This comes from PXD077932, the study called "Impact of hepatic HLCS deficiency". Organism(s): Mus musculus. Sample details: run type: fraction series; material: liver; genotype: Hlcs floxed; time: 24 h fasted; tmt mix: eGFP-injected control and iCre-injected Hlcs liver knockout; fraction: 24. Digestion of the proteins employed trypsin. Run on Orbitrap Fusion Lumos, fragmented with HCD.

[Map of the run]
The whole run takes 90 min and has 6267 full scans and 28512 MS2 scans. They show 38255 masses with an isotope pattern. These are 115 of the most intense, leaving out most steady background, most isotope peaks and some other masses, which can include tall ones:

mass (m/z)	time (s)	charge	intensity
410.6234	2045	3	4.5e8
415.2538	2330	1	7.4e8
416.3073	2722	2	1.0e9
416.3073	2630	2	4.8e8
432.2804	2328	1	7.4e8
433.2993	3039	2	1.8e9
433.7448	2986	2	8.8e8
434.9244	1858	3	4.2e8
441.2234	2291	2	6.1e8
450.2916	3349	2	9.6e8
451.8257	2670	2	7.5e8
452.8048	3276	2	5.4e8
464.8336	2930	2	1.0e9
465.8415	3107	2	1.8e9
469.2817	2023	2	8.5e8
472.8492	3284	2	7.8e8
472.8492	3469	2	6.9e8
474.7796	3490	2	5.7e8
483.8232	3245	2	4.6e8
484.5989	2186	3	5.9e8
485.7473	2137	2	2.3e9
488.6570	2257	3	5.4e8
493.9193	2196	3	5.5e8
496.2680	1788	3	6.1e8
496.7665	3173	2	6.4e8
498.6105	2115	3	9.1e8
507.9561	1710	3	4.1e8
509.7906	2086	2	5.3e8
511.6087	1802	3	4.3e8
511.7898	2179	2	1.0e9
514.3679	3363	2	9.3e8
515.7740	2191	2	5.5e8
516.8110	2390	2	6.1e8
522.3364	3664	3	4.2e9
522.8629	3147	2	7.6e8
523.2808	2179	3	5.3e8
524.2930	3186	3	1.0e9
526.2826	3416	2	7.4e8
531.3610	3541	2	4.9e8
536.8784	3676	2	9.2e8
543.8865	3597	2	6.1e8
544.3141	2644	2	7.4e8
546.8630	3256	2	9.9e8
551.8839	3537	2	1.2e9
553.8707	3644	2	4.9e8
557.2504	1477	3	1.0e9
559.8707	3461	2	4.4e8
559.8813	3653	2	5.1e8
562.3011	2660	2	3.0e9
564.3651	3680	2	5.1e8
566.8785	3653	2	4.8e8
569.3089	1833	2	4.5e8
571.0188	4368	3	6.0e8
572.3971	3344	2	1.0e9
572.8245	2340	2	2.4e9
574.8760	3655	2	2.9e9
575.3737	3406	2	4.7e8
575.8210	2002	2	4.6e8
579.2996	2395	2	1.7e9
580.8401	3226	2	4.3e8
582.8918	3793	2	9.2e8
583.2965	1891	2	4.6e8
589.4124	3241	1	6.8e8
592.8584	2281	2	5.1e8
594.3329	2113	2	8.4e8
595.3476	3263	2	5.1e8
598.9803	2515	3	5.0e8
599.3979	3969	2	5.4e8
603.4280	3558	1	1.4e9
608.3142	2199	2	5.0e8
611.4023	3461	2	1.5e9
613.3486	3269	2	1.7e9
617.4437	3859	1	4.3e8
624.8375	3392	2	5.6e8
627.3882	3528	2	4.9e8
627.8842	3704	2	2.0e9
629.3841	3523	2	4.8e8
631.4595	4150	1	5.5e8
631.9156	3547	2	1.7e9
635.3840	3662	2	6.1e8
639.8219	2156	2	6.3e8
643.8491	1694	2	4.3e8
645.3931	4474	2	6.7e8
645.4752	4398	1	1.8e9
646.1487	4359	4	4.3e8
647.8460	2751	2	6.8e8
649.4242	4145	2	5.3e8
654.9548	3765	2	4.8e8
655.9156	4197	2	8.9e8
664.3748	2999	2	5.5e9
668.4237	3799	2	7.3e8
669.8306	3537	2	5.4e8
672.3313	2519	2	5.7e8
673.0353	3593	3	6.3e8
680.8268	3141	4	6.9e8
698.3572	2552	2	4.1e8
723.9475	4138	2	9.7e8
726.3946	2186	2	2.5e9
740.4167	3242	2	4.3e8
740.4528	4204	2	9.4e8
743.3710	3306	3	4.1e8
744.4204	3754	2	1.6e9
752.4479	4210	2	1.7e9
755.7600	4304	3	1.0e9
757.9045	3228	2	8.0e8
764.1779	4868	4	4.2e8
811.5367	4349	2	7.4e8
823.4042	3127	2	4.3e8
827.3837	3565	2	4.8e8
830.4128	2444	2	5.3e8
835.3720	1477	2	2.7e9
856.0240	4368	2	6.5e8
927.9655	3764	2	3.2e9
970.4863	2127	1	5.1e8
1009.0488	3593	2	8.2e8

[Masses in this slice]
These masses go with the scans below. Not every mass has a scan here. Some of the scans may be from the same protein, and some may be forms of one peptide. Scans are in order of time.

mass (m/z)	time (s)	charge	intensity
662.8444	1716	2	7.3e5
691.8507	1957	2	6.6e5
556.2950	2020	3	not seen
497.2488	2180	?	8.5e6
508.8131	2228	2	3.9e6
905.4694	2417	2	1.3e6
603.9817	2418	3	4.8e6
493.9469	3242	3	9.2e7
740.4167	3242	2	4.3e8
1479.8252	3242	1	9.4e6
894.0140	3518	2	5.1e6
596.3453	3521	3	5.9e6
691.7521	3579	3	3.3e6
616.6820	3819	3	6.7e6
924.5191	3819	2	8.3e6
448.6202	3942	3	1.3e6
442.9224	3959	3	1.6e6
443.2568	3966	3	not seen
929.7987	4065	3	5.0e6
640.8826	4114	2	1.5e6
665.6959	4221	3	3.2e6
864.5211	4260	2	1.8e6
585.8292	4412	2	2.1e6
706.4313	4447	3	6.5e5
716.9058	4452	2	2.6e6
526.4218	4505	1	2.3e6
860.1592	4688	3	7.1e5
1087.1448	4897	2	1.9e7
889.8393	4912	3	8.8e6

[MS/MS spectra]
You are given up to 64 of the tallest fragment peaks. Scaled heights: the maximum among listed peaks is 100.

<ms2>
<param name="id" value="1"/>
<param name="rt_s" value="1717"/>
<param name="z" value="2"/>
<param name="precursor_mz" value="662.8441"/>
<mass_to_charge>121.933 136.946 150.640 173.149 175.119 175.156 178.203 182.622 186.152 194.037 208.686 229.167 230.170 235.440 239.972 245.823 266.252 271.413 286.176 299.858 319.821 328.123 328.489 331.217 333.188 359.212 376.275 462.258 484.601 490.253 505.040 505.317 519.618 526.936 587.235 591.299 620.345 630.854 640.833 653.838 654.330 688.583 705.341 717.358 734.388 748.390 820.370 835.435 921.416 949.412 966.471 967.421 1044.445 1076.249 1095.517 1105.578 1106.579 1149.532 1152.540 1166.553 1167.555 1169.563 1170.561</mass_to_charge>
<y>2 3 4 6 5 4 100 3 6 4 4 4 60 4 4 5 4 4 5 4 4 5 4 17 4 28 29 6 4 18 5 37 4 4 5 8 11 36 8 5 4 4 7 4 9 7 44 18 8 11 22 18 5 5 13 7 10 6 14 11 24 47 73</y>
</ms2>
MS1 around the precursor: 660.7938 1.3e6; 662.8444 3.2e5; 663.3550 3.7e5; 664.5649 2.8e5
Fragment annotation: 376.275 (y1 +K(+229.16)); 505.317 (y2 +E); 620.345 (y3 +D); 734.388 (y4 +N); 835.435 (y5 +T); 966.471 (y6 +M); 359.212 (b1 +(+229.16)-E); 490.253 (b2 +M); 591.299 (b3 +T); 705.341 (b4 +N); 820.370 (b5 +D); 949.412 (b6 +E); 717.358 (y4-NH3); 331.217 (a1); 462.258 (a2); 921.416 (a6); 653.838 (precursor-H2O++); 654.330 (precursor-NH3++); 230.170 (whole tag)
Possible peptides:
1. (+229.16)-EMTNDEK(+229.16) (99%)

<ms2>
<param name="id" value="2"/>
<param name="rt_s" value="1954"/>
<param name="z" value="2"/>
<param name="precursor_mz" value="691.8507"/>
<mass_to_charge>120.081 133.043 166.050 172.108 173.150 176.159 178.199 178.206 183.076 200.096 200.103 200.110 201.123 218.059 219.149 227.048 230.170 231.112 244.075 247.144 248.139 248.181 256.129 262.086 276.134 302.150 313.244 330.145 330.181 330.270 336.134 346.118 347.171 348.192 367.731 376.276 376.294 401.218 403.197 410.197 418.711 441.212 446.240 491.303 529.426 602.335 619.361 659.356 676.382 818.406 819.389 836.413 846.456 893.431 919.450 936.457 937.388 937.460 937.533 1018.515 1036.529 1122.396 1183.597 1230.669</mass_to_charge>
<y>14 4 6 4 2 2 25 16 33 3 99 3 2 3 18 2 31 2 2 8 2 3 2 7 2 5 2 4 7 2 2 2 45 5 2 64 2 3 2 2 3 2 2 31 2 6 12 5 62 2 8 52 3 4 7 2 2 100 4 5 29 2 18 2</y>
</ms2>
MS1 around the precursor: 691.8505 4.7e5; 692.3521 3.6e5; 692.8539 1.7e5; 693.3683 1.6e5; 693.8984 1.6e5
Fragment annotation: 376.276 (y1 +K(+229.16)); 491.303 (y2 +D); 619.361 (y3 +Q); 676.382 (y4 +G); 836.413 (y5 +C(+57.02)); 418.711 (y5++); 937.460 (y6 +T); 1036.529 (y7 +V); 1183.597 (y8 +F); 200.103 (b2 +AQ); 347.171 (b3 +F); 446.240 (b4 +V); 602.335 (y3-NH3); 659.356 (y4-NH3); 818.406 (y5-H2O); 819.389 (y5-NH3); 410.197 (y5-NH3++); 919.450 (y6-H2O); 1018.515 (y7-H2O); 183.076 (b2-NH3); 330.145 (b3-NH3); 172.108 (a2); 201.123 (internal VT); 218.059 (internal C(+57.02)G); 219.149 (internal FV-CO); 244.075 (internal TC(+57.02)-H2O); 247.144 (internal FV); 248.139 (internal QF-CO); 262.086 (internal TC(+57.02)); 276.134 (internal QF); 330.181 (internal FVT-H2O); 346.118 (internal C(+57.02)GQ); 348.192 (internal FVT); 120.081 (imm. F); 133.043 (imm. C(cam)); 230.170 (whole tag)
Possible peptides:
1. AQFVTC(+57.02)GQDK(+229.16) (99%)

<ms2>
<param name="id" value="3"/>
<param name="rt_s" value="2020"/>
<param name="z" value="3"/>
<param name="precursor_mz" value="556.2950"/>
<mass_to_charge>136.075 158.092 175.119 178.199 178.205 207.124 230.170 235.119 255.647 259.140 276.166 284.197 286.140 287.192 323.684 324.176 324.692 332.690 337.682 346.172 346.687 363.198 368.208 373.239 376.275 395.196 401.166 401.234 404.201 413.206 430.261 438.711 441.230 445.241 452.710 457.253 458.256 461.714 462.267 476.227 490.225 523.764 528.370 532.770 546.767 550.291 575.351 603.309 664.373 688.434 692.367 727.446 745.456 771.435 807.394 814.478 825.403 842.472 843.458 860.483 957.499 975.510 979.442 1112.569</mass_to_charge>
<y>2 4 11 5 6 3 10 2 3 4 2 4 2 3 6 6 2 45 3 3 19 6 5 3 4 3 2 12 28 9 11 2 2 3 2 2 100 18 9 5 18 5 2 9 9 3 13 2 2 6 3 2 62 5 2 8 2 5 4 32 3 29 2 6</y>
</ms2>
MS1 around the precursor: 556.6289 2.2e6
Fragment annotation: 175.119 (y1 +R); 276.166 (y2 +T); 363.198 (y3 +S); 462.267 (y4 +V); 575.351 (y5 +I); 688.434 (y6 +I); 745.456 (y7 +G); 860.483 (y8 +N(+0.98)); 975.510 (y9 +D); 1112.569 (y10 +H); 287.192 (b1 +(+229.16)-G); 401.234 (b2 +N); 458.256 (b3 +G); 692.367 (b5 +PH); 346.687 (b5++); 807.394 (b6 +D); 404.201 (b6++); 461.714 (b7++ +N(+0.98)); 979.442 (b8 +G); 490.225 (b8++); 546.767 (b9++ +I); 603.309 (b10++ +I); 158.092 (y1-NH3); 259.140 (y2-NH3); 346.172 (y3-NH3); 445.241 (y4-NH3); 727.446 (y7-H2O); 842.472 (y8-H2O); 843.458 (y8-NH3); 957.499 (y9-H2O); 441.230 (b3-NH3); 337.682 (b5-H2O++); 395.196 (b6-H2O++); 452.710 (b7-H2O++); 430.261 (a3); 664.373 (a5); 550.291 (precursor-H2O+++); 207.124 (internal PH-CO); 235.119 (internal PH); 284.197 (internal GII); 286.140 (internal N(+0.98)GI); 401.166 (internal DN(+0.98)GI); 230.170 (whole tag)
Possible peptides:
1. (+229.16)-GNGPHDN(+0.98)GIIVSTR (99%)

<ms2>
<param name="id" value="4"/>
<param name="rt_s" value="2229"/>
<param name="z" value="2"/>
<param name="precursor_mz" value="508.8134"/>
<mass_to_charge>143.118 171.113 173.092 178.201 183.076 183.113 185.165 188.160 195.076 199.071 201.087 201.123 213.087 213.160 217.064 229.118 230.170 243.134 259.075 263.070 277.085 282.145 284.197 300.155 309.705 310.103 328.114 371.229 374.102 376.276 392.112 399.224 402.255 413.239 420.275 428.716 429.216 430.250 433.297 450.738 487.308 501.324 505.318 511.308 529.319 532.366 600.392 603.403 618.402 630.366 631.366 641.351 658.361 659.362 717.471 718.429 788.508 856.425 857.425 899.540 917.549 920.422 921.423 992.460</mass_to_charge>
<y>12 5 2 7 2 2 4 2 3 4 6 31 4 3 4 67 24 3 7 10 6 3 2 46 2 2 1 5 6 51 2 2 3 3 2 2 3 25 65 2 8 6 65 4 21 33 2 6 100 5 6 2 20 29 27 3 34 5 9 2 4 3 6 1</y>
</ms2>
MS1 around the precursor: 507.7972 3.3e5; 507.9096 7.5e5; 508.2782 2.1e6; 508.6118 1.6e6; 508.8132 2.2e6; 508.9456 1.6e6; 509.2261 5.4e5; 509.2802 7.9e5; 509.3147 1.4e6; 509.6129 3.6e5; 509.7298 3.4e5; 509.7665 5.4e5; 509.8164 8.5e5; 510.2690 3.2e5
Fragment annotation: 376.276 (y1 +K(+229.16)); 505.318 (y2 +E); 618.402 (y3 +L); 717.471 (y4 +V); 788.508 (y5 +A); 917.549 (y6 +E); 229.118 (b2 +VE); 300.155 (b3 +A); 399.224 (b4 +V); 641.351 (b6 +LE); 487.308 (y2-H2O); 600.392 (y3-H2O); 899.540 (y6-H2O); 282.145 (b3-H2O); 201.123 (a2); 371.229 (a4); 143.118 (internal AV-CO); 171.113 (internal AV); 173.092 (internal EA-CO); 183.076 (internal EA-H2O); 185.165 (internal VL-CO); 201.087 (internal EA); 213.160 (internal VL); 243.134 (internal LE); 284.197 (internal AVL); 413.239 (internal EAVL); 230.170 (whole tag)
Possible peptides:
1. VEAVLEK(+229.16) (99%)

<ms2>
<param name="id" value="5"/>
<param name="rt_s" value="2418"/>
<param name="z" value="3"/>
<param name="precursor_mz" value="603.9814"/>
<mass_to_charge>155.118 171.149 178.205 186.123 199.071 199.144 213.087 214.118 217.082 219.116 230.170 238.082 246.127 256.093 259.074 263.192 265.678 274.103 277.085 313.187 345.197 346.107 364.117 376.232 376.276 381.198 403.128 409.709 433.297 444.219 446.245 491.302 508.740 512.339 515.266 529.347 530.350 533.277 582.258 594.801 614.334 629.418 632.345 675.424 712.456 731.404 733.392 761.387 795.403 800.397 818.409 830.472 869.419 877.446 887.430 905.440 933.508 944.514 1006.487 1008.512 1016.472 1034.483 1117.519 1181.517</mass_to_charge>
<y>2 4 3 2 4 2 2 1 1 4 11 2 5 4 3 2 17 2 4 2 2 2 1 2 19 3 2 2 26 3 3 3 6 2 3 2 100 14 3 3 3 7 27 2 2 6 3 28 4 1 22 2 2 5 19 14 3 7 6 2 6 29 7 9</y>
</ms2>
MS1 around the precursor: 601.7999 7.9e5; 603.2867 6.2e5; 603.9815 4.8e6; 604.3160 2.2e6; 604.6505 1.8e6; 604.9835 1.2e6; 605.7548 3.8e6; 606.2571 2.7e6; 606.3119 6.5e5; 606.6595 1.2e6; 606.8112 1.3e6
Fragment annotation: 376.276 (y1 +K(+229.16)); 433.297 (y2 +G); 530.350 (y3 +P); 265.678 (y3++); 629.418 (y4 +V); 345.197 (b1 +(+229.16)-D); 446.245 (b2 +T); 533.277 (b3 +S); 632.345 (b4 +V); 761.387 (b5 +E); 818.409 (b6 +G); 905.440 (b7 +S); 1034.483 (b8 +E); 1181.517 (b9 +M(+15.99)); 512.339 (y3-H2O); 712.456 (y5-CH4SO); 515.266 (b3-H2O); 614.334 (b4-H2O); 800.397 (b6-H2O); 887.430 (b7-H2O); 1016.472 (b8-H2O); 1117.519 (b9-CH4SO); 733.392 (a5); 877.446 (a7); 1006.487 (a8); 199.071 (internal SE-H2O); 217.082 (internal SE); 256.093 (internal EGS-H2O); 259.074 (internal EM(+15.99)-H2O); 274.103 (internal EGS); 277.085 (internal EM(+15.99)); 346.107 (internal SEM(+15.99)-H2O); 364.117 (internal SEM(+15.99)); 230.170 (whole tag)
Possible peptides:
1. (+229.16)-DTSVEGSEM(+15.99)VPGK(+229.16) (99%)

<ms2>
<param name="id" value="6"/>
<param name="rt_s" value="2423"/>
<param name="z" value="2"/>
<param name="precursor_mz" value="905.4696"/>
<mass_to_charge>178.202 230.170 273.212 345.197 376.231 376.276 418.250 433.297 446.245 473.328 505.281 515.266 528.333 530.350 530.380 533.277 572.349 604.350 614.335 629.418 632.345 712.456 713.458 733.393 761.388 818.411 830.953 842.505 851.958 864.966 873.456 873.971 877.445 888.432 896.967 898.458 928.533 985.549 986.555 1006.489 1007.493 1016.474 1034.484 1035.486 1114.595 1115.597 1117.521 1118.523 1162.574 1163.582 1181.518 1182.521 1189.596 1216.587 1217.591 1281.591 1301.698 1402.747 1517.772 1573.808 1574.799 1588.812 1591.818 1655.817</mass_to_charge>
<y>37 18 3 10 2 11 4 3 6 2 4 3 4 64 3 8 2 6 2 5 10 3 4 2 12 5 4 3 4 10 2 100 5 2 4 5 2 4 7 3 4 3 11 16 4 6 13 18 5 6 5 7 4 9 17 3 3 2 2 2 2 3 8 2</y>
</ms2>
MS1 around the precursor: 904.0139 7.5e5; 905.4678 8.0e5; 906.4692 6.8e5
The same neutral mass as scan 5, in a different charge state and at about the same time. Shared peaks include scan 5's b5, b6, b8, b9, y1, y2, y3 and y4.
Fragment annotation: 376.276 (y1 +K(+229.16)); 433.297 (y2 +G); 530.350 (y3 +P); 629.418 (y4 +V); 345.197 (b1 +(+229.16)-D); 446.245 (b2 +T); 533.277 (b3 +S); 632.345 (b4 +V); 761.388 (b5 +E); 818.411 (b6 +G); 1034.484 (b8 +SE); 1181.518 (b9 +M(+15.99)); 712.456 (y5-CH4SO); 928.533 (y7-CH4SO); 985.549 (y8-CH4SO); 1114.595 (y9-CH4SO); 515.266 (b3-H2O); 614.335 (b4-H2O); 1016.474 (b8-H2O); 1117.521 (b9-CH4SO); 1216.587 (b10-CH4SO); 418.250 (a2); 505.281 (a3); 604.350 (a4); 733.393 (a5); 1006.489 (a8); 230.170 (whole tag); 1007.493 (a8 iso1)
Possible peptides:
1. (+229.16)-DTSVEGSEM(+15.99)VPGK(+229.16) (99%)

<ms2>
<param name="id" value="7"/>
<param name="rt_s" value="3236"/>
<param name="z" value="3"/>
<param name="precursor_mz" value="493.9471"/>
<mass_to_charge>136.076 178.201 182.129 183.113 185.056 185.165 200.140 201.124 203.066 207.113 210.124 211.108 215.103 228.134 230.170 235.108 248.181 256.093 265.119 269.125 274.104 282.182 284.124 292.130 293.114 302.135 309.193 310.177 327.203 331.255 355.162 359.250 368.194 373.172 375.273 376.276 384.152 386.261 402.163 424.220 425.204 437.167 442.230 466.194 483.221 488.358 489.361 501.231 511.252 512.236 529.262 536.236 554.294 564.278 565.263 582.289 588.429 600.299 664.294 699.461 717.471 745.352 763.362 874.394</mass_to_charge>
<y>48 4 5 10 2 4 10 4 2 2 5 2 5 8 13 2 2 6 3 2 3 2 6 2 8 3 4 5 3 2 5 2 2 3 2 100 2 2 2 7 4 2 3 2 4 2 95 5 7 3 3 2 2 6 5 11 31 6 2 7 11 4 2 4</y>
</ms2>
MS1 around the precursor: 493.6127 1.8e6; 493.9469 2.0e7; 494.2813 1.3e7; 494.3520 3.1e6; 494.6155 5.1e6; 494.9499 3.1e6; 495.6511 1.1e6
Fragment annotation: 376.276 (y1 +K(+229.16)); 489.361 (y2 +I); 588.429 (y3 +V); 717.471 (y4 +E); 228.134 (b2 +QV); 327.203 (b3 +V); 442.230 (b4 +D); 529.262 (b5 +S); 600.299 (b6 +A); 763.362 (b7 +Y); 359.250 (y1-NH3); 699.461 (y4-H2O); 210.124 (b2-H2O); 211.108 (b2-NH3); 309.193 (b3-H2O); 310.177 (b3-NH3); 424.220 (b4-H2O); 425.204 (b4-NH3); 511.252 (b5-H2O); 512.236 (b5-NH3); 582.289 (b6-H2O); 745.352 (b7-H2O); 874.394 (b8-H2O); 200.140 (a2); 185.056 (internal DS-H2O); 203.066 (internal DS); 207.113 (internal AY-CO); 215.103 (internal VD); 235.108 (internal AY); 256.093 (internal DSA-H2O); 265.119 (internal YE-CO); 274.104 (internal DSA); 284.124 (internal VDS-H2O); 293.114 (internal YE); 302.135 (internal VDS); 373.172 (internal VDSA); 437.167 (internal DSAY); 136.076 (imm. Y); 230.170 (whole tag)
Possible peptides:
1. QVVDSAYEVIK(+229.16) (99%)

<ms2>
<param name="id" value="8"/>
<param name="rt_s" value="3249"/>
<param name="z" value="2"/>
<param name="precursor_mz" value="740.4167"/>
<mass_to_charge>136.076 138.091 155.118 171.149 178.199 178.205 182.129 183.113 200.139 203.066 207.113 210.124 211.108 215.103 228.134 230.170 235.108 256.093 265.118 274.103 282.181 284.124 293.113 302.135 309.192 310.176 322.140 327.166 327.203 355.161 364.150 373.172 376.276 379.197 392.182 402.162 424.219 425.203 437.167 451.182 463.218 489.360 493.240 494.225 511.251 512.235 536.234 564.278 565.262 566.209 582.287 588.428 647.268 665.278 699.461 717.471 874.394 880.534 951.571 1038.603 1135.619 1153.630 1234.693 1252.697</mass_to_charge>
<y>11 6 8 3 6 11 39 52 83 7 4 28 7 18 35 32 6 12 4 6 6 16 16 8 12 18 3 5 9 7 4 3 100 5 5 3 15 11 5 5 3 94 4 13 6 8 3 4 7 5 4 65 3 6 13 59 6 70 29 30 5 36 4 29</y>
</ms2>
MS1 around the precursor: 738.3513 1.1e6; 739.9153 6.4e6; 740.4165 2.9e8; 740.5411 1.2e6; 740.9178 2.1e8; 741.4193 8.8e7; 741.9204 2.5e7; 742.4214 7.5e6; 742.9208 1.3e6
Same neutral mass as scan 7, in a different charge state and at about the same time. Shared peaks include scan 7's b2, b3, y1, y2, y3 and y4.
Fragment annotation: 376.276 (y1 +K(+229.16)); 489.360 (y2 +I); 588.428 (y3 +V); 717.471 (y4 +E); 880.534 (y5 +Y); 951.571 (y6 +A); 1038.603 (y7 +S); 1153.630 (y8 +D); 1252.697 (y9 +V); 228.134 (b2 +QV); 327.203 (b3 +V); 699.461 (y4-H2O); 1135.619 (y8-H2O); 1234.693 (y9-H2O); 210.124 (b2-H2O); 211.108 (b2-NH3); 309.192 (b3-H2O); 310.176 (b3-NH3); 424.219 (b4-H2O); 425.203 (b4-NH3); 511.251 (b5-H2O); 512.235 (b5-NH3); 582.287 (b6-H2O); 874.394 (b8-H2O); 200.139 (a2); 203.066 (internal DS); 207.113 (internal AY-CO); 215.103 (internal VD); 235.108 (internal AY); 256.093 (internal DSA-H2O); 265.118 (internal YE-CO); 274.103 (internal DSA); 284.124 (internal VDS-H2O); 293.113 (internal YE); 302.135 (internal VDS); 322.140 (internal SAY); 364.150 (internal AYE); 373.172 (internal VDSA); 392.182 (internal YEV); 437.167 (internal DSAY); 451.182 (internal SAYE); 463.218 (internal AYEV); 136.076 (imm. Y); 230.170 (whole tag)
Possible peptides:
1. QVVDSAYEVIK(+229.16) (99%)

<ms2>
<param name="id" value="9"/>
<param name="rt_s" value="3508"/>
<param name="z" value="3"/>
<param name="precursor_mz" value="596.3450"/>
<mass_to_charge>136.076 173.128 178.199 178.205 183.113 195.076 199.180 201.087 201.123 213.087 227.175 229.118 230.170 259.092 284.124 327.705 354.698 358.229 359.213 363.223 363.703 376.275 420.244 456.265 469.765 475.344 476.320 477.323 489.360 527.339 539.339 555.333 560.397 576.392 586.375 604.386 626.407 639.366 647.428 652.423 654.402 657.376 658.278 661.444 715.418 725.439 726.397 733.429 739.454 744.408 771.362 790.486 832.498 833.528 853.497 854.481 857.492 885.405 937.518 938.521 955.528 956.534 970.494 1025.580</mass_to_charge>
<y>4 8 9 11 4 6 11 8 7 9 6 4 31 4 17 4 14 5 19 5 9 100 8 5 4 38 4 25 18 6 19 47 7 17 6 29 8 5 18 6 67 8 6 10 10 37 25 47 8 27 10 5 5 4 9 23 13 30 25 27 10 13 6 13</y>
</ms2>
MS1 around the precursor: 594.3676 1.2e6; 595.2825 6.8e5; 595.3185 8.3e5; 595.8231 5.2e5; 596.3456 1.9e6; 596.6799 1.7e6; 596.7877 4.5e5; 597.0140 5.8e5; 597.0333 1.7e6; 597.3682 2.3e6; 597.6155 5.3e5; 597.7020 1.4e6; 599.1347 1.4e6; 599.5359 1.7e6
Fragment annotation: 376.275 (y1 +K(+229.16)); 475.344 (y2 +V); 604.386 (y3 +E); 733.429 (y4 +E); 832.498 (y5 +V); 359.213 (b1 +(+229.16)-E); 456.265 (b2 +P); 555.333 (b3 +V); 654.402 (b4 +V); 725.439 (b5 +A); 854.481 (b6 +E); 955.528 (b7 +T); 586.375 (y3-H2O); 715.418 (y4-H2O); 657.376 (y10-H2O++); 937.518 (b7-H2O); 527.339 (a3); 626.407 (a4); 173.128 (internal TV-CO); 183.113 (internal TV-H2O); 201.087 (internal AE); 201.123 (internal TV); 229.118 (internal VE); 259.092 (internal EE); 230.170 (whole tag); 938.521 (b7-H2O iso1)
Possible peptides:
1. (+229.16)-EPVVAETVEEVK(+229.16) (99%)

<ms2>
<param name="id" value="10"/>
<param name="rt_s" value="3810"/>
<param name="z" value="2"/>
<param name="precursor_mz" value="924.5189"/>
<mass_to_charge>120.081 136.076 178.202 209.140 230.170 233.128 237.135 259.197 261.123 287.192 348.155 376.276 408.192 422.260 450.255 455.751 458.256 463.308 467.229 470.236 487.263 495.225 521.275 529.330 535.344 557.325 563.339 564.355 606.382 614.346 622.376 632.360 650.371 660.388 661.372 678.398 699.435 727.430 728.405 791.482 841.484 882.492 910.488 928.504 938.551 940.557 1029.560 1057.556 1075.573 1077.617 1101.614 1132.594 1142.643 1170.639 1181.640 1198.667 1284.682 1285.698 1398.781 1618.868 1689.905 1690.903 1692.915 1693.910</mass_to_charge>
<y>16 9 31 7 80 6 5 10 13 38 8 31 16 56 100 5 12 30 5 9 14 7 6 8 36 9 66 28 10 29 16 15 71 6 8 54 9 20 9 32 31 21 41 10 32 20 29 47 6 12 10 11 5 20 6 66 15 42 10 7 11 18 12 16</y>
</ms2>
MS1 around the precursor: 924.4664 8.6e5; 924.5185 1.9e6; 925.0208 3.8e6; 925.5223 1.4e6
Fragment annotation: 376.276 (y1 +K(+229.16)); 463.308 (y2 +S); 564.355 (y3 +T); 678.398 (y4 +N); 791.482 (y5 +I); 938.551 (y6 +F); 1101.614 (y7 +Y); 1198.667 (y8 +P); 1285.698 (y9 +S); 1398.781 (y10 +I); 287.192 (b1 +(+229.16)-G); 450.255 (b2 +Y); 563.339 (b3 +I); 650.371 (b4 +S); 910.488 (b6 +PY); 1057.556 (b7 +F); 1170.639 (b8 +I); 1284.682 (b9 +N); 660.388 (y4-H2O); 661.372 (y4-NH3); 1181.640 (y8-NH3); 632.360 (b4-H2O); 259.197 (a1); 422.260 (a2); 535.344 (a3); 622.376 (a4); 882.492 (a6); 1029.560 (a7); 1142.643 (a8); 233.128 (internal PY-CO); 261.123 (internal PY); 348.155 (internal SPY); 408.192 (internal PYF); 495.225 (internal SPYF); 521.275 (internal PYFI); 120.081 (imm. F); 136.076 (imm. Y); 230.170 (whole tag)
Possible peptides:
1. (+229.16)-GYISPYFINTSK(+229.16) (99%)

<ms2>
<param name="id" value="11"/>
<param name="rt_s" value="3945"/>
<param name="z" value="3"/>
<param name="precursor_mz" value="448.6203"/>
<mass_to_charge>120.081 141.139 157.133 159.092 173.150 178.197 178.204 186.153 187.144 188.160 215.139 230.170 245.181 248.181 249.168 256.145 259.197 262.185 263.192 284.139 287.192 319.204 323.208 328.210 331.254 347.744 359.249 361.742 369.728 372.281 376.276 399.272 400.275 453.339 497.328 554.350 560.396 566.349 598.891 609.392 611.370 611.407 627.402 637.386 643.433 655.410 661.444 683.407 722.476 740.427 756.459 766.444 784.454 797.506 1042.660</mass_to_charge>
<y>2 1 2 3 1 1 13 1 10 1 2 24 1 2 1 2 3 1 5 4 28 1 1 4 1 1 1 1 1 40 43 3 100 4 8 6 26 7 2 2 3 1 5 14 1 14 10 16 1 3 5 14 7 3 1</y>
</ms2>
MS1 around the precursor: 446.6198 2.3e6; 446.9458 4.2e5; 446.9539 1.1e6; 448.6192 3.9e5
Fragment annotation: 376.276 (y1 +K(+229.16)); 560.396 (y3 +LA); 661.444 (y4 +T); 287.192 (b1 +(+229.16)-G); 400.275 (b2 +L); 497.328 (b3 +P); 683.407 (b4 +W); 784.454 (b5 +T); 359.249 (y1-NH3); 643.433 (y4-H2O); 766.444 (b5-H2O); 259.197 (a1); 372.281 (a2); 655.410 (a4); 756.459 (a5); 187.144 (internal TL-CO); 215.139 (internal TL); 256.145 (internal PW-CO); 284.139 (internal PW); 159.092 (imm. W); 230.170 (whole tag)
Possible peptides:
1. (+229.16)-GLPWTLAK(+229.16) (99%)

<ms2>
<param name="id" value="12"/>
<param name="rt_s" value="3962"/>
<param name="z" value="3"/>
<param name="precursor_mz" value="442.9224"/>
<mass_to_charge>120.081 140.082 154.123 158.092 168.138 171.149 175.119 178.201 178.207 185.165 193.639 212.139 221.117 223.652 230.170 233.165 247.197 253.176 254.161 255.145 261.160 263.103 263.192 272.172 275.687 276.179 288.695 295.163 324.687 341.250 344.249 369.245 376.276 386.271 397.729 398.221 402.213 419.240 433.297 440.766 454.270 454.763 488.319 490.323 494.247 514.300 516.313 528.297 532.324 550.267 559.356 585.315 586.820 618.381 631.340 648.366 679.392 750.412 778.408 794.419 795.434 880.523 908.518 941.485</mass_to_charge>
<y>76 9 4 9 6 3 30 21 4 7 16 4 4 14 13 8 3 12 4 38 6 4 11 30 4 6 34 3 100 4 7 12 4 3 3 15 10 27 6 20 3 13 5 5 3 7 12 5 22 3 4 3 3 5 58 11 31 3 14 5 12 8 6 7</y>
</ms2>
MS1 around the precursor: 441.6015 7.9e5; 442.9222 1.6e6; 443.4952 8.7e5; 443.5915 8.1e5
Fragment annotation: 175.119 (y1 +R); 272.172 (y2 +P); 419.240 (y3 +F); 532.324 (y4 +L); 679.392 (y5 +F); 794.419 (y6 +D); 941.485 (y7 +F); 386.271 (b1 +(+229.16)-R); 193.639 (b1++); 648.366 (b3 +FD); 324.687 (b3++); 795.434 (b4 +F); 398.221 (b4++); 908.518 (b5 +L); 454.763 (b5++); 528.297 (b6++ +F); 158.092 (y1-NH3); 254.161 (y2-H2O); 255.145 (y2-NH3); 402.213 (y3-NH3); 516.313 (b2-NH3); 631.340 (b3-NH3); 778.408 (b4-NH3); 880.523 (a5); 233.165 (internal FL-CO); 261.160 (internal FL); 263.103 (internal FD); 120.081 (imm. F); 230.170 (whole tag)
Possible peptides:
1. (+229.16)-RFDFLFPR (99%)

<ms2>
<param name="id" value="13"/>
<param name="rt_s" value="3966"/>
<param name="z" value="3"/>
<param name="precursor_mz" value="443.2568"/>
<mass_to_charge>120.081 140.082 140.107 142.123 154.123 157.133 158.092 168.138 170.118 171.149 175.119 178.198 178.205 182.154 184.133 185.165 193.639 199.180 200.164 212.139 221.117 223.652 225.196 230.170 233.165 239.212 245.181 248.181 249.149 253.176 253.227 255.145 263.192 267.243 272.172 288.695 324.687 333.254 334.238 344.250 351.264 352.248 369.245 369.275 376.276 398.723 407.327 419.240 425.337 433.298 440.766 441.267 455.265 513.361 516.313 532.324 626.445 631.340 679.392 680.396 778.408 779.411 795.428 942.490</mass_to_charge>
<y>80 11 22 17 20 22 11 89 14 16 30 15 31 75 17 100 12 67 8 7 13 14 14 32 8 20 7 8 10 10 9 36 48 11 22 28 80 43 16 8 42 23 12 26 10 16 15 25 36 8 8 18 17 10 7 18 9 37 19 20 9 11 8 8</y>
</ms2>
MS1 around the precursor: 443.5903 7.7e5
Fragment annotation: 175.119 (y1 +R); 272.172 (y2 +P); 419.240 (y3 +F); 532.324 (y4 +L); 679.392 (y5 +F); 193.639 (b1++ +(+229.16)-R); 324.687 (b3++ +FD); 795.428 (b4 +F); 158.092 (y1-NH3); 255.145 (y2-NH3); 516.313 (b2-NH3); 631.340 (b3-NH3); 778.408 (b4-NH3); 120.081 (imm. F); 230.170 (whole tag); 680.396 (y5 iso1); 779.411 (b4-NH3 iso1)
Possible peptides:
1. (+229.16)-RFDFLFPR as its M+1 isotope (99%)

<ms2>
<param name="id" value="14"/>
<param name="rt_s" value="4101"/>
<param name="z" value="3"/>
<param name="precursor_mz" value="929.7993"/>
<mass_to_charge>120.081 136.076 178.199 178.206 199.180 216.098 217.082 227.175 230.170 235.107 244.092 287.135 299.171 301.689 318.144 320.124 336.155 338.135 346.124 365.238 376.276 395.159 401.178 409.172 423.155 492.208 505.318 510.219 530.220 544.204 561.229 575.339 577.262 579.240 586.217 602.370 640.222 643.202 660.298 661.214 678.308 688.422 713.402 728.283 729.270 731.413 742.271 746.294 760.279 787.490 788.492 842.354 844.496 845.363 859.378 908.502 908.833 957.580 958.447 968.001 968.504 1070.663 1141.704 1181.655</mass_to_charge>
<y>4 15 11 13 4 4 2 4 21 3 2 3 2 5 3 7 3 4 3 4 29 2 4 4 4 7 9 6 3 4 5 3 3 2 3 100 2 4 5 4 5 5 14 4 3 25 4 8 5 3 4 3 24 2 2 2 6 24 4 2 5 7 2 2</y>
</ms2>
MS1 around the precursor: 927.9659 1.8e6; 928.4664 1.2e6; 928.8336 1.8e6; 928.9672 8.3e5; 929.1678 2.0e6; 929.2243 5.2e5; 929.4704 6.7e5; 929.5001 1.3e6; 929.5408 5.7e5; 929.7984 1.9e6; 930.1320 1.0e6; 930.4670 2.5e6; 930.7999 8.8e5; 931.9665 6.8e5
Fragment annotation: -
Possible peptides: unknown

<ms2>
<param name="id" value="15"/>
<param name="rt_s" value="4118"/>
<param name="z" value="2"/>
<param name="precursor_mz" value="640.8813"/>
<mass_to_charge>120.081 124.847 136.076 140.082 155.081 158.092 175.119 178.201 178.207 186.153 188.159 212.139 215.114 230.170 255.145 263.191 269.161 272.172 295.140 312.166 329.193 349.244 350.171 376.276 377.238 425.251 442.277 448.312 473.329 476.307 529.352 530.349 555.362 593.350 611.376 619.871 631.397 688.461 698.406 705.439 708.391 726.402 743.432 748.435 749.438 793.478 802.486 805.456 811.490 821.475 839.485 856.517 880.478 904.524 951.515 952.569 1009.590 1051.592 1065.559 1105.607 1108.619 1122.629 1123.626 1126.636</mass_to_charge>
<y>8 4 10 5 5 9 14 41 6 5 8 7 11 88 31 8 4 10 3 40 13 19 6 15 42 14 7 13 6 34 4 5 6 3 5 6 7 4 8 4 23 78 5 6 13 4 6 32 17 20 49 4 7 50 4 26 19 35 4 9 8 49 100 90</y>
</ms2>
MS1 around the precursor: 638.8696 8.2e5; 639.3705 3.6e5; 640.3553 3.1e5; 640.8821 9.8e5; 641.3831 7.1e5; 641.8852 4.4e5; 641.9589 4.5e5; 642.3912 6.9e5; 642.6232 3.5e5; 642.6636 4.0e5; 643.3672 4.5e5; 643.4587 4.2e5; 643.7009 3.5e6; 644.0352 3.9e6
Fragment annotation: 175.119 (y1 +R); 272.172 (y2 +P); 329.193 (y3 +G); 442.277 (y4 +L); 555.362 (y5 +L); 805.456 (y7 +YS); 904.524 (y8 +V); 377.238 (b1 +(+229.16)-F); 476.307 (b2 +V); 726.402 (b4 +YS); 839.485 (b5 +L); 952.569 (b6 +L); 1009.590 (b7 +G); 158.092 (y1-NH3); 255.145 (y2-NH3); 312.166 (y3-NH3); 425.251 (y4-NH3); 708.391 (b4-H2O); 821.475 (b5-H2O); 349.244 (a1); 448.312 (a2); 611.376 (a3); 698.406 (a4); 811.490 (a5); 155.081 (internal GP); 350.171 (internal VYS); 120.081 (imm. F); 136.076 (imm. Y); 230.170 (whole tag)
Possible peptides:
1. (+229.16)-FVYSLLGPR (99%)

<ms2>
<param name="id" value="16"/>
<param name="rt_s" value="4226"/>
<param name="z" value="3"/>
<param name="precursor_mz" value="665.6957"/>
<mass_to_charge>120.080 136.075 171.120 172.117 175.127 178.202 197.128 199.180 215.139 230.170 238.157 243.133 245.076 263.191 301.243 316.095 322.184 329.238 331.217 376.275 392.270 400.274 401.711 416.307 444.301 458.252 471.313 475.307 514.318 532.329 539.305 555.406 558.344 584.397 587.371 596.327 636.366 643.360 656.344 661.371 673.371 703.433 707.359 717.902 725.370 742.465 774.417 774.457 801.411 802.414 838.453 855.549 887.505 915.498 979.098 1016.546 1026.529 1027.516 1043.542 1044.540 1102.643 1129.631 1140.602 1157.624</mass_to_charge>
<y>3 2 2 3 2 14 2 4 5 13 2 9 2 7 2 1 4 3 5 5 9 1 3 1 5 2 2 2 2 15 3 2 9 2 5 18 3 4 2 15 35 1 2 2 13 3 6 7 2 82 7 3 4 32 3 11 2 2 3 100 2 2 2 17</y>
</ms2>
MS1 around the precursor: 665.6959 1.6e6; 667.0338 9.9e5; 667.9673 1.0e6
Fragment annotation: 376.275 (y1 +K(+229.16)); 539.305 (y2 +M(+31.99)); 596.327 (y3 +G); 725.370 (y4 +E); 838.453 (y5 +I); 331.217 (b1 +(+229.16)-T); 444.301 (b2 +L); 558.344 (b3 +N); 673.371 (b4 +D); 802.414 (b5 +E); 915.498 (b6 +L); 1044.540 (b7 +E); 1157.624 (b8 +I); 707.359 (y4-H2O); 656.344 (b4-NH3); 1026.529 (b7-H2O); 1027.516 (b7-NH3); 1140.602 (b8-NH3); 416.307 (a2); 774.417 (a5); 887.505 (a6); 1016.546 (a7); 1129.631 (a8); 215.139 (internal EL-CO); 243.133 (internal EL); 245.076 (internal DE); 230.170 (whole tag)
Possible peptides:
1. (+229.16)-TLNDELEIIEGM(+31.99)K(+229.16) (90%)

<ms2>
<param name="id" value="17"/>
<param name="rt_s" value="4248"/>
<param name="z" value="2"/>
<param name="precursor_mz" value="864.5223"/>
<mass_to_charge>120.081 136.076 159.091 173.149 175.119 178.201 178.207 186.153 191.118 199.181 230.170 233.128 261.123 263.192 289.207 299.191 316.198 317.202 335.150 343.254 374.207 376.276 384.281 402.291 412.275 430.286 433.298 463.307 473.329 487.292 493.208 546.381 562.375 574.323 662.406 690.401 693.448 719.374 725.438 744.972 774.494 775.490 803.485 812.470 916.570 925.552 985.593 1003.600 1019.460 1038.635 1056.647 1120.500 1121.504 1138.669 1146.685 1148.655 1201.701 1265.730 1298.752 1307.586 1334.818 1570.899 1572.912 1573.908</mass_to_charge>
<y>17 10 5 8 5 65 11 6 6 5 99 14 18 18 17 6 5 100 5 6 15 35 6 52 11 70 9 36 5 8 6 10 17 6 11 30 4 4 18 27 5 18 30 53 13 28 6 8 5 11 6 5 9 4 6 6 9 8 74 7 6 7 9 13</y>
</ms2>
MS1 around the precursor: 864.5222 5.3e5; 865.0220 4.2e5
Fragment annotation: 376.276 (y1 +K(+229.16)); 463.307 (y2 +S); 562.375 (y3 +V); 725.438 (y4 +Y); 812.470 (y5 +S); 925.552 (y6 +I); 1038.635 (y7 +I); 1201.701 (y8 +Y); 1298.752 (y9 +P); 317.202 (b1 +(+229.16)-S); 430.286 (b2 +I); 690.401 (b4 +PY); 803.485 (b5 +I); 916.570 (b6 +I); 1003.600 (b7 +S); 1265.730 (b9 +YV); 412.275 (b2-H2O); 985.593 (b7-H2O); 1148.655 (b8-H2O); 289.207 (a1); 402.291 (a2); 662.406 (a4); 775.490 (a5); 233.128 (internal PY-CO); 261.123 (internal PY); 374.207 (internal IPY); 487.292 (internal IPYI); 574.323 (internal PYIIS); 136.076 (imm. Y); 230.170 (whole tag)
Possible peptides:
1. (+229.16)-SIPYIISYVSK(+229.16) (99%)

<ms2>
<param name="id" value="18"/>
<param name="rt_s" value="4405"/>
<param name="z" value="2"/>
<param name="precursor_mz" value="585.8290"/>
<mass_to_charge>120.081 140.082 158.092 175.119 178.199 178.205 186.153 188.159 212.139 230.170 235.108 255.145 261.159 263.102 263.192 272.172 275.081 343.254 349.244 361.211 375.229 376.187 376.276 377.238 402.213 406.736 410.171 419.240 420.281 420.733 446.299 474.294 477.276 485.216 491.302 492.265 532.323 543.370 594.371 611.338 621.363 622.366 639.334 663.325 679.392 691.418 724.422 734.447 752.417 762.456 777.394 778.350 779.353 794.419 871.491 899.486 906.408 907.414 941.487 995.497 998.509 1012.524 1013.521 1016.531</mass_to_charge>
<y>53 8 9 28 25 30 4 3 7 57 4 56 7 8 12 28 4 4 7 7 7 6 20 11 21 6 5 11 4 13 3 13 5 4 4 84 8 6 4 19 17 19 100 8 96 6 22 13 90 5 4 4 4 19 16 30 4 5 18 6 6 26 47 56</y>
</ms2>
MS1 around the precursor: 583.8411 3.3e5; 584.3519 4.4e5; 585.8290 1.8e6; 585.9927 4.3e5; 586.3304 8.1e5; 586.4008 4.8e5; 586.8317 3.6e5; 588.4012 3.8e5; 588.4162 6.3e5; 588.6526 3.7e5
Against scan 12, this peptide measures about 156.10 Da lighter. Recurring here: scan 12's y1, y2, y3, y4, y5 and y6. Shifted by that mass: scan 12's b3 to 492.265 (b2 here), b4 to 639.334 (b3 here), b5 to 752.417 (b4 here).
Fragment annotation: 175.119 (y1 +R); 272.172 (y2 +P); 419.240 (y3 +F); 532.323 (y4 +L); 679.392 (y5 +F); 794.419 (y6 +D); 377.238 (b1 +(+229.16)-F); 492.265 (b2 +D); 639.334 (b3 +F); 752.417 (b4 +L); 899.486 (b5 +F); 158.092 (y1-NH3); 255.145 (y2-NH3); 402.213 (y3-NH3); 777.394 (y6-NH3); 349.244 (a1); 611.338 (a3); 724.422 (a4); 871.491 (a5); 235.108 (internal DF-CO); 261.159 (internal FL); 263.102 (internal DF); 376.187 (internal DFL); 120.081 (imm. F); 230.170 (whole tag)
Possible peptides:
1. (+229.16)-FDFLFPR (99%)
Probably mixed in: (+229.16)-MLFLLGADGGC(+57.02)ITR (3+, m/z 584.98): 474.294 (b2); 621.363 (b3); 663.325 (y6); 734.447 (b4); 778.350 (y7); 906.408 (y9)

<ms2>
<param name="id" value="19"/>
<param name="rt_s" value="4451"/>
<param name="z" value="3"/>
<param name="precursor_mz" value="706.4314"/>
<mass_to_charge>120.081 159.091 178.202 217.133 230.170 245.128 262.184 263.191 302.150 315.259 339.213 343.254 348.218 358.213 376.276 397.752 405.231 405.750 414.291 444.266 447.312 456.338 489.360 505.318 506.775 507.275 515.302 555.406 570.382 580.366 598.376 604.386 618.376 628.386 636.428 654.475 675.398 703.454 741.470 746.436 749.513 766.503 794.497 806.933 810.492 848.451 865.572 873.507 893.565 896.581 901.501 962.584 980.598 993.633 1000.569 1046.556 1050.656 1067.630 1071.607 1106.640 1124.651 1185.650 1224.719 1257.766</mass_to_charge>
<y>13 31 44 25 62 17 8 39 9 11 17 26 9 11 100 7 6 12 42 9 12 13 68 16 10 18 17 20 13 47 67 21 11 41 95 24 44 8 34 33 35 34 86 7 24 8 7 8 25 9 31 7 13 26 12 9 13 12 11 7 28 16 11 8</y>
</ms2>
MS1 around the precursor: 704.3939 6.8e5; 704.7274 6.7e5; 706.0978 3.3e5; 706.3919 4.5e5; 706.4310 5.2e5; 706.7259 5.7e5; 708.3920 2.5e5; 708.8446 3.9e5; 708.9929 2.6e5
Fragment annotation: 376.276 (y1 +K(+229.16)); 489.360 (y2 +I); 636.428 (y3 +F); 749.513 (y4 +L); 896.581 (y5 +F); 993.633 (y6 +P); 1050.656 (y7 +G); 1224.719 (y9 +SS); 343.254 (b1 +(+229.16)-I); 414.291 (b2 +A); 598.376 (b4 +PS); 794.497 (b6 +PV); 893.565 (b7 +V); 980.598 (b8 +S); 1067.630 (b9 +S); 1124.651 (b10 +G); 580.366 (b4-H2O); 962.584 (b8-H2O); 1106.640 (b10-H2O); 315.259 (a1); 570.382 (a4); 766.503 (a6); 865.572 (a7); 217.133 (internal PF-CO); 245.128 (internal PF); 302.150 (internal GPF); 358.213 (internal PFL); 120.081 (imm. F); 230.170 (whole tag)
Possible peptides:
1. (+229.16)-IAPSPVVSSGPFLFIK(+229.16) (99%)
Probably mixed in: (+229.16)-VDAILC(+57.02)VAGGWAGGNAK(+229.16) (3+, m/z 706.39): 444.266 (b2); 447.312 (y2); 515.302 (b3); 618.376 (y4); 628.386 (b4); 675.398 (y5); 741.470 (b5); 746.436 (y6); 901.501 (b6); 1000.569 (b7); 1046.556 (y9); 1071.607 (b8); 1185.650 (b10)

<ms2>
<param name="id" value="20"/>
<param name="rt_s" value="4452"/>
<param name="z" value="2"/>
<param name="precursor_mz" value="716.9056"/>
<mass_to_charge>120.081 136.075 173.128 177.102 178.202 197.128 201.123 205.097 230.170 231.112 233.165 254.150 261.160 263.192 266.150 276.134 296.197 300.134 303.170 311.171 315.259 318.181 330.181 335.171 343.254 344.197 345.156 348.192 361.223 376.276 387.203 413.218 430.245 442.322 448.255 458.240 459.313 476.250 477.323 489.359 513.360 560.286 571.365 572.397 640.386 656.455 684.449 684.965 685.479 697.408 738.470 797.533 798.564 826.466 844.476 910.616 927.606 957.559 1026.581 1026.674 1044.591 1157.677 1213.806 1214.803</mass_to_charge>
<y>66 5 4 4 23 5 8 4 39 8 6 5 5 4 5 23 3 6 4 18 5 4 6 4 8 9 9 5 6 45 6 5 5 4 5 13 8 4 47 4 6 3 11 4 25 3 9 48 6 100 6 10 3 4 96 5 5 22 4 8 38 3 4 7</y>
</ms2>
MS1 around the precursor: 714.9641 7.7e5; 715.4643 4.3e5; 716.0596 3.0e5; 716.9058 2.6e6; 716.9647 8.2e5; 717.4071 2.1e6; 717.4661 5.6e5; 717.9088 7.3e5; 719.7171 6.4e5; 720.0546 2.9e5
Fragment annotation: 376.276 (y1 +K(+229.16)); 477.323 (y2 +T); 640.386 (y3 +Y); 697.408 (y4 +G); 844.476 (y5 +F); 957.559 (y6 +L); 1044.591 (y7 +S); 1157.677 (y8 +L); 276.134 (b3 +AGF); 476.250 (b5 +LS); 459.313 (y2-H2O); 826.466 (y5-H2O); 1026.581 (y7-H2O); 458.240 (b5-H2O); 448.255 (a5); 173.128 (internal LS-CO); 177.102 (internal GF-CO); 201.123 (internal LS); 205.097 (internal GF); 233.165 (internal FL-CO); 261.160 (internal FL); 318.181 (internal GFL); 330.181 (internal FLS-H2O); 348.192 (internal FLS); 120.081 (imm. F); 136.075 (imm. Y); 230.170 (whole tag)
Possible peptides:
1. AGFLSLFGYTK(+229.16) (99%)

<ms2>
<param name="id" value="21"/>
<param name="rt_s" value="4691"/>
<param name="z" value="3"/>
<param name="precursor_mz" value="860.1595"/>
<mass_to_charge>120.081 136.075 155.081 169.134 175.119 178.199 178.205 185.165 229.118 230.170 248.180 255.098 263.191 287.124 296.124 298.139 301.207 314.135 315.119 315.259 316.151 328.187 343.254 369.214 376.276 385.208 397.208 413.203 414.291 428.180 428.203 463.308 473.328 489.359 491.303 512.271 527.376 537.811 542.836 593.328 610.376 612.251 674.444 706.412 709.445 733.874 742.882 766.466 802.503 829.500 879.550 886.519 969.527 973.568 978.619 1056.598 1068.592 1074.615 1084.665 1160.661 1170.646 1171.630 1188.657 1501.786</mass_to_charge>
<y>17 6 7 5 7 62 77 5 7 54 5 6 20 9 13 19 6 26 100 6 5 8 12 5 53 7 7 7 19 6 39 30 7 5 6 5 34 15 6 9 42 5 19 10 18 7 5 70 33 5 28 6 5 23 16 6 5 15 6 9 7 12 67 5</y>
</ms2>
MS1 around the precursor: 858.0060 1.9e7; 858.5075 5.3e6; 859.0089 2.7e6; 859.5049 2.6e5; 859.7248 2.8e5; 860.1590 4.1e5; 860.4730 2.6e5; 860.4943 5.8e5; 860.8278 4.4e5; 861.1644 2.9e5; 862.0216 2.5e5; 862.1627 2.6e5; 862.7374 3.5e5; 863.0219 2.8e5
Fragment annotation: 376.276 (y1 +K(+229.16)); 463.308 (y2 +S); 610.376 (y3 +F); 709.445 (y4 +V); 766.466 (y5 +G); 879.550 (y6 +L); 978.619 (y7 +V); 301.207 (b1 +(+229.16)-A); 414.291 (b2 +I); 527.376 (b3 +I); 674.444 (b4 +F); 802.503 (b5 +Q); 973.568 (b7 +GN); 1074.615 (b8 +T); 1188.657 (b9 +N); 1501.786 (b12 +PTD); 1056.598 (b8-H2O); 1170.646 (b9-H2O); 1171.630 (b9-NH3); 1160.661 (a9); 296.124 (internal PTD-H2O); 298.139 (internal TDV-H2O); 314.135 (internal PTD); 316.151 (internal TDV); 413.203 (internal PTDV); 428.180 (internal NPTD); 512.271 (internal PTDVV); 120.081 (imm. F); 230.170 (whole tag)
Possible peptides:
1. (+229.16)-AIIFQGNTNPTDVVLGVFSK(+229.16) (99%)

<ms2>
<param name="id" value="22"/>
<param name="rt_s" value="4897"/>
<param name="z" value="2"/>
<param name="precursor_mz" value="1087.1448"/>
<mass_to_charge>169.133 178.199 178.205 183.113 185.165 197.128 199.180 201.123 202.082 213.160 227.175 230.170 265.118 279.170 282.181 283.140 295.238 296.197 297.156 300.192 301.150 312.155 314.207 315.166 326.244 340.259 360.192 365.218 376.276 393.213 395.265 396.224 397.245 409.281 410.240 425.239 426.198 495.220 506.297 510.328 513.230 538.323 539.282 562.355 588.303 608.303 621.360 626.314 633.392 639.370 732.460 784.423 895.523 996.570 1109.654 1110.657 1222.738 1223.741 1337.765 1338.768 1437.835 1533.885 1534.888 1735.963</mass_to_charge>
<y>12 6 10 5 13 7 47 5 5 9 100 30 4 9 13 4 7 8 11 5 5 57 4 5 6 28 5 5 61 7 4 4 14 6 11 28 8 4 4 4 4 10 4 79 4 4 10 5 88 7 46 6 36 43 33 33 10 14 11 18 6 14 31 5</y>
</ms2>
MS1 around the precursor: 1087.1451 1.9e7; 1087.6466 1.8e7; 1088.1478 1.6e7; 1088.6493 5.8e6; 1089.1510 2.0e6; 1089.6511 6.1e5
Fragment annotation: 376.276 (y1 +K(+229.16)); 562.355 (y2 +W); 633.392 (y3 +A); 732.460 (y4 +V); 895.523 (y5 +Y); 996.570 (y6 +T); 1109.654 (y7 +L); 1222.738 (y8 +I); 1337.765 (y9 +D); 1533.885 (y11 +PV); 227.175 (b2 +LL); 340.259 (b3 +I); 199.180 (a2); 169.133 (internal PV-CO); 185.165 (internal IV-CO); 197.128 (internal PV); 202.082 (internal SN); 213.160 (internal IV); 265.118 (internal TY); 282.181 (internal IVS-H2O); 283.140 (internal VSN-H2O); 300.192 (internal IVS); 301.150 (internal VSN); 312.155 (internal PVD); 326.244 (internal LIV); 425.239 (internal PVDI); 426.198 (internal NPVD); 538.323 (internal PVDIL); 639.370 (internal PVDILT); 230.170 (whole tag); 1110.657 (y7 iso1); 1223.741 (y8 iso1); 1338.768 (y9 iso1)
Possible peptides:
1. LLIVSNPVDILTYVAWK(+229.16) (99%)

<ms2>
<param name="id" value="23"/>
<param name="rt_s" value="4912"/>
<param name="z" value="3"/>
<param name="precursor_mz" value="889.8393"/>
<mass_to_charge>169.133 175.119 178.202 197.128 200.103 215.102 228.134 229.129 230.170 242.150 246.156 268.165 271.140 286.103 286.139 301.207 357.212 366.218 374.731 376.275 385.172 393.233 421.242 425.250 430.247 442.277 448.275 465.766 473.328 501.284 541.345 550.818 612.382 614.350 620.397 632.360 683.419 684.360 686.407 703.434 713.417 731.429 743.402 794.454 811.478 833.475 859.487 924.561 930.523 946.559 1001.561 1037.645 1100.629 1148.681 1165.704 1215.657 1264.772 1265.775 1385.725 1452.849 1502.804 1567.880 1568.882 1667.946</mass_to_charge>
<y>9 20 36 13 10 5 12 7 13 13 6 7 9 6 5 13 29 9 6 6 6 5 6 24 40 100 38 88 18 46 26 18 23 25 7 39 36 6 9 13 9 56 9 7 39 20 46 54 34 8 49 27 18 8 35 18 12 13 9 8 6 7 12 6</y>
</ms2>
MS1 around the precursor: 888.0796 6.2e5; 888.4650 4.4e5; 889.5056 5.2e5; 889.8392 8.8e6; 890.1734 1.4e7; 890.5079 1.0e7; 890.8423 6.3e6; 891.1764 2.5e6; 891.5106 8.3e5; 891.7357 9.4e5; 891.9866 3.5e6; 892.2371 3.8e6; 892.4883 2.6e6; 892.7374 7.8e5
Fragment annotation: 175.119 (y1 +R); 246.156 (y2 +A); 442.277 (y4 +PV); 541.345 (y5 +V); 612.382 (y6 +A); 683.419 (y7 +A); 811.478 (y8 +Q); 924.561 (y9 +L); 1037.645 (y10 +I); 1165.704 (y11 +Q); 1264.772 (y12 +V); 1452.849 (y14 +ST); 1567.880 (y15 +D); 301.207 (b1 +(+229.16)-A); 448.275 (b2 +F); 632.360 (b4 +PS); 731.429 (b5 +V); 859.487 (b6 +Q); 930.523 (b7 +A); 1001.561 (b8 +A); 1100.629 (b9 +V); 1215.657 (b10 +D); 1502.804 (b13 +STV); 229.129 (y2-NH3); 425.250 (y4-NH3); 794.454 (y8-NH3); 1148.681 (y11-NH3); 614.350 (b4-H2O); 713.417 (b5-H2O); 1385.725 (b12-H2O); 703.434 (a5); 169.133 (internal VP-CO); 197.128 (internal VP); 200.103 (internal QA); 215.102 (internal VD); 228.134 (internal VQ); 242.150 (internal QI); 268.165 (internal AVP); 271.140 (internal QAA); 286.139 (internal AVD); 230.170 (whole tag); 1265.775 (y12 iso1); 1568.882 (y15 iso1)
Possible peptides:
1. (+229.16)-AFPSVQAAVDSTVQILQAAVPVAR (99%)

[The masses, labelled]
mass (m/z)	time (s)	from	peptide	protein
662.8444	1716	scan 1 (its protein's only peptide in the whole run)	(+229.16)-EMTNDEK(+229.16)	Top1 (rests on one peptide)
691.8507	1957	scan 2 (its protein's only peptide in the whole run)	AQFVTC(+57.02)GQDK(+229.16)	Eml2 (rests on one peptide)
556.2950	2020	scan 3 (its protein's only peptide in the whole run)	(+229.16)-GNGPHDN(+0.98)GIIVSTR	Plxnb2 (rests on one peptide)
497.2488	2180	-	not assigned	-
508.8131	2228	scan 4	VEAVLEK(+229.16)	Pnkp
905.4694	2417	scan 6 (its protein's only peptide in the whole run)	(+229.16)-DTSVEGSEM(+15.99)VPGK(+229.16)	Rcc1 (rests on one peptide)
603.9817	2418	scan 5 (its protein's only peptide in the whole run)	(+229.16)-DTSVEGSEM(+15.99)VPGK(+229.16)	Rcc1 (rests on one peptide)
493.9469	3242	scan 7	QVVDSAYEVIK(+229.16)	Ldha
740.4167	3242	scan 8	QVVDSAYEVIK(+229.16)	Ldha
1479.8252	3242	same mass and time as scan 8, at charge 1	QVVDSAYEVIK(+229.16)	Ldha
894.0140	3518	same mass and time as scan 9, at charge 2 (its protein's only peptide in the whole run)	(+229.16)-EPVVAETVEEVK(+229.16)	Mrpl50 (rests on one peptide)
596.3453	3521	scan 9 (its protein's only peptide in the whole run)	(+229.16)-EPVVAETVEEVK(+229.16)	Mrpl50 (rests on one peptide)
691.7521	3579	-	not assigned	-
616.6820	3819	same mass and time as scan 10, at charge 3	(+229.16)-GYISPYFINTSK(+229.16)	Hspd1
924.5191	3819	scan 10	(+229.16)-GYISPYFINTSK(+229.16)	Hspd1
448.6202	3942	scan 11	(+229.16)-GLPWTLAK(+229.16)	Fahd1
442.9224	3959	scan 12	(+229.16)-RFDFLFPR	Cyp8b1
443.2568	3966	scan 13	(+229.16)-RFDFLFPR as its M+1 isotope	Cyp8b1
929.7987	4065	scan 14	not assigned	-
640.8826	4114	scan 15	(+229.16)-FVYSLLGPR	Cyp8b1
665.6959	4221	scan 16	(+229.16)-TLNDELEIIEGM(+31.99)K(+229.16)	Hspd1
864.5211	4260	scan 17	(+229.16)-SIPYIISYVSK(+229.16)	Fahd1
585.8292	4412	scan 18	(+229.16)-FDFLFPR	Cyp8b1
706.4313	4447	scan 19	(+229.16)-IAPSPVVSSGPFLFIK(+229.16)	Nrp1
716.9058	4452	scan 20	AGFLSLFGYTK(+229.16)	Cyp8b1
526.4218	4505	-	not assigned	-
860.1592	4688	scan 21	(+229.16)-AIIFQGNTNPTDVVLGVFSK(+229.16)	Nrp1
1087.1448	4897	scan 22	LLIVSNPVDILTYVAWK(+229.16)	Ldha
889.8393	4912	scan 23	(+229.16)-AFPSVQAAVDSTVQILQAAVPVAR	Ldhd

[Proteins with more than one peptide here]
- Scans 7, 8 and 22: 2 peptides of L-lactate dehydrogenase A chain (Ldha, P06151). These scans cover residues 133-149 and 233-243 of its 332 residues.
- Scans 10 and 16: 2 peptides of 60 kDa heat shock protein, mitochondrial (Hspd1, P63038). These scans cover residues 206-218 and 222-233 of its 573 residues.
- Scans 11 and 17: 2 peptides of Oxaloacetate tautomerase FAHD1, mitochondrial (Fahd1, Q8R0F8). These scans cover residues 113-120 and 165-175 of its 221 residues.
- Scans 12, 13, 15, 18 and 20: 4 peptides of 7-alpha-hydroxycholest-4-en-3-one 12-alpha-hydroxylase (Cyp8b1, O88962). These scans cover residues 179-189 and 207-223 of its 500 residues.
- Scans 19 and 21: 2 peptides of Neuropilin-1 (Nrp1, P97333). These scans cover residues 107-122 and 378-397 of its 923 residues.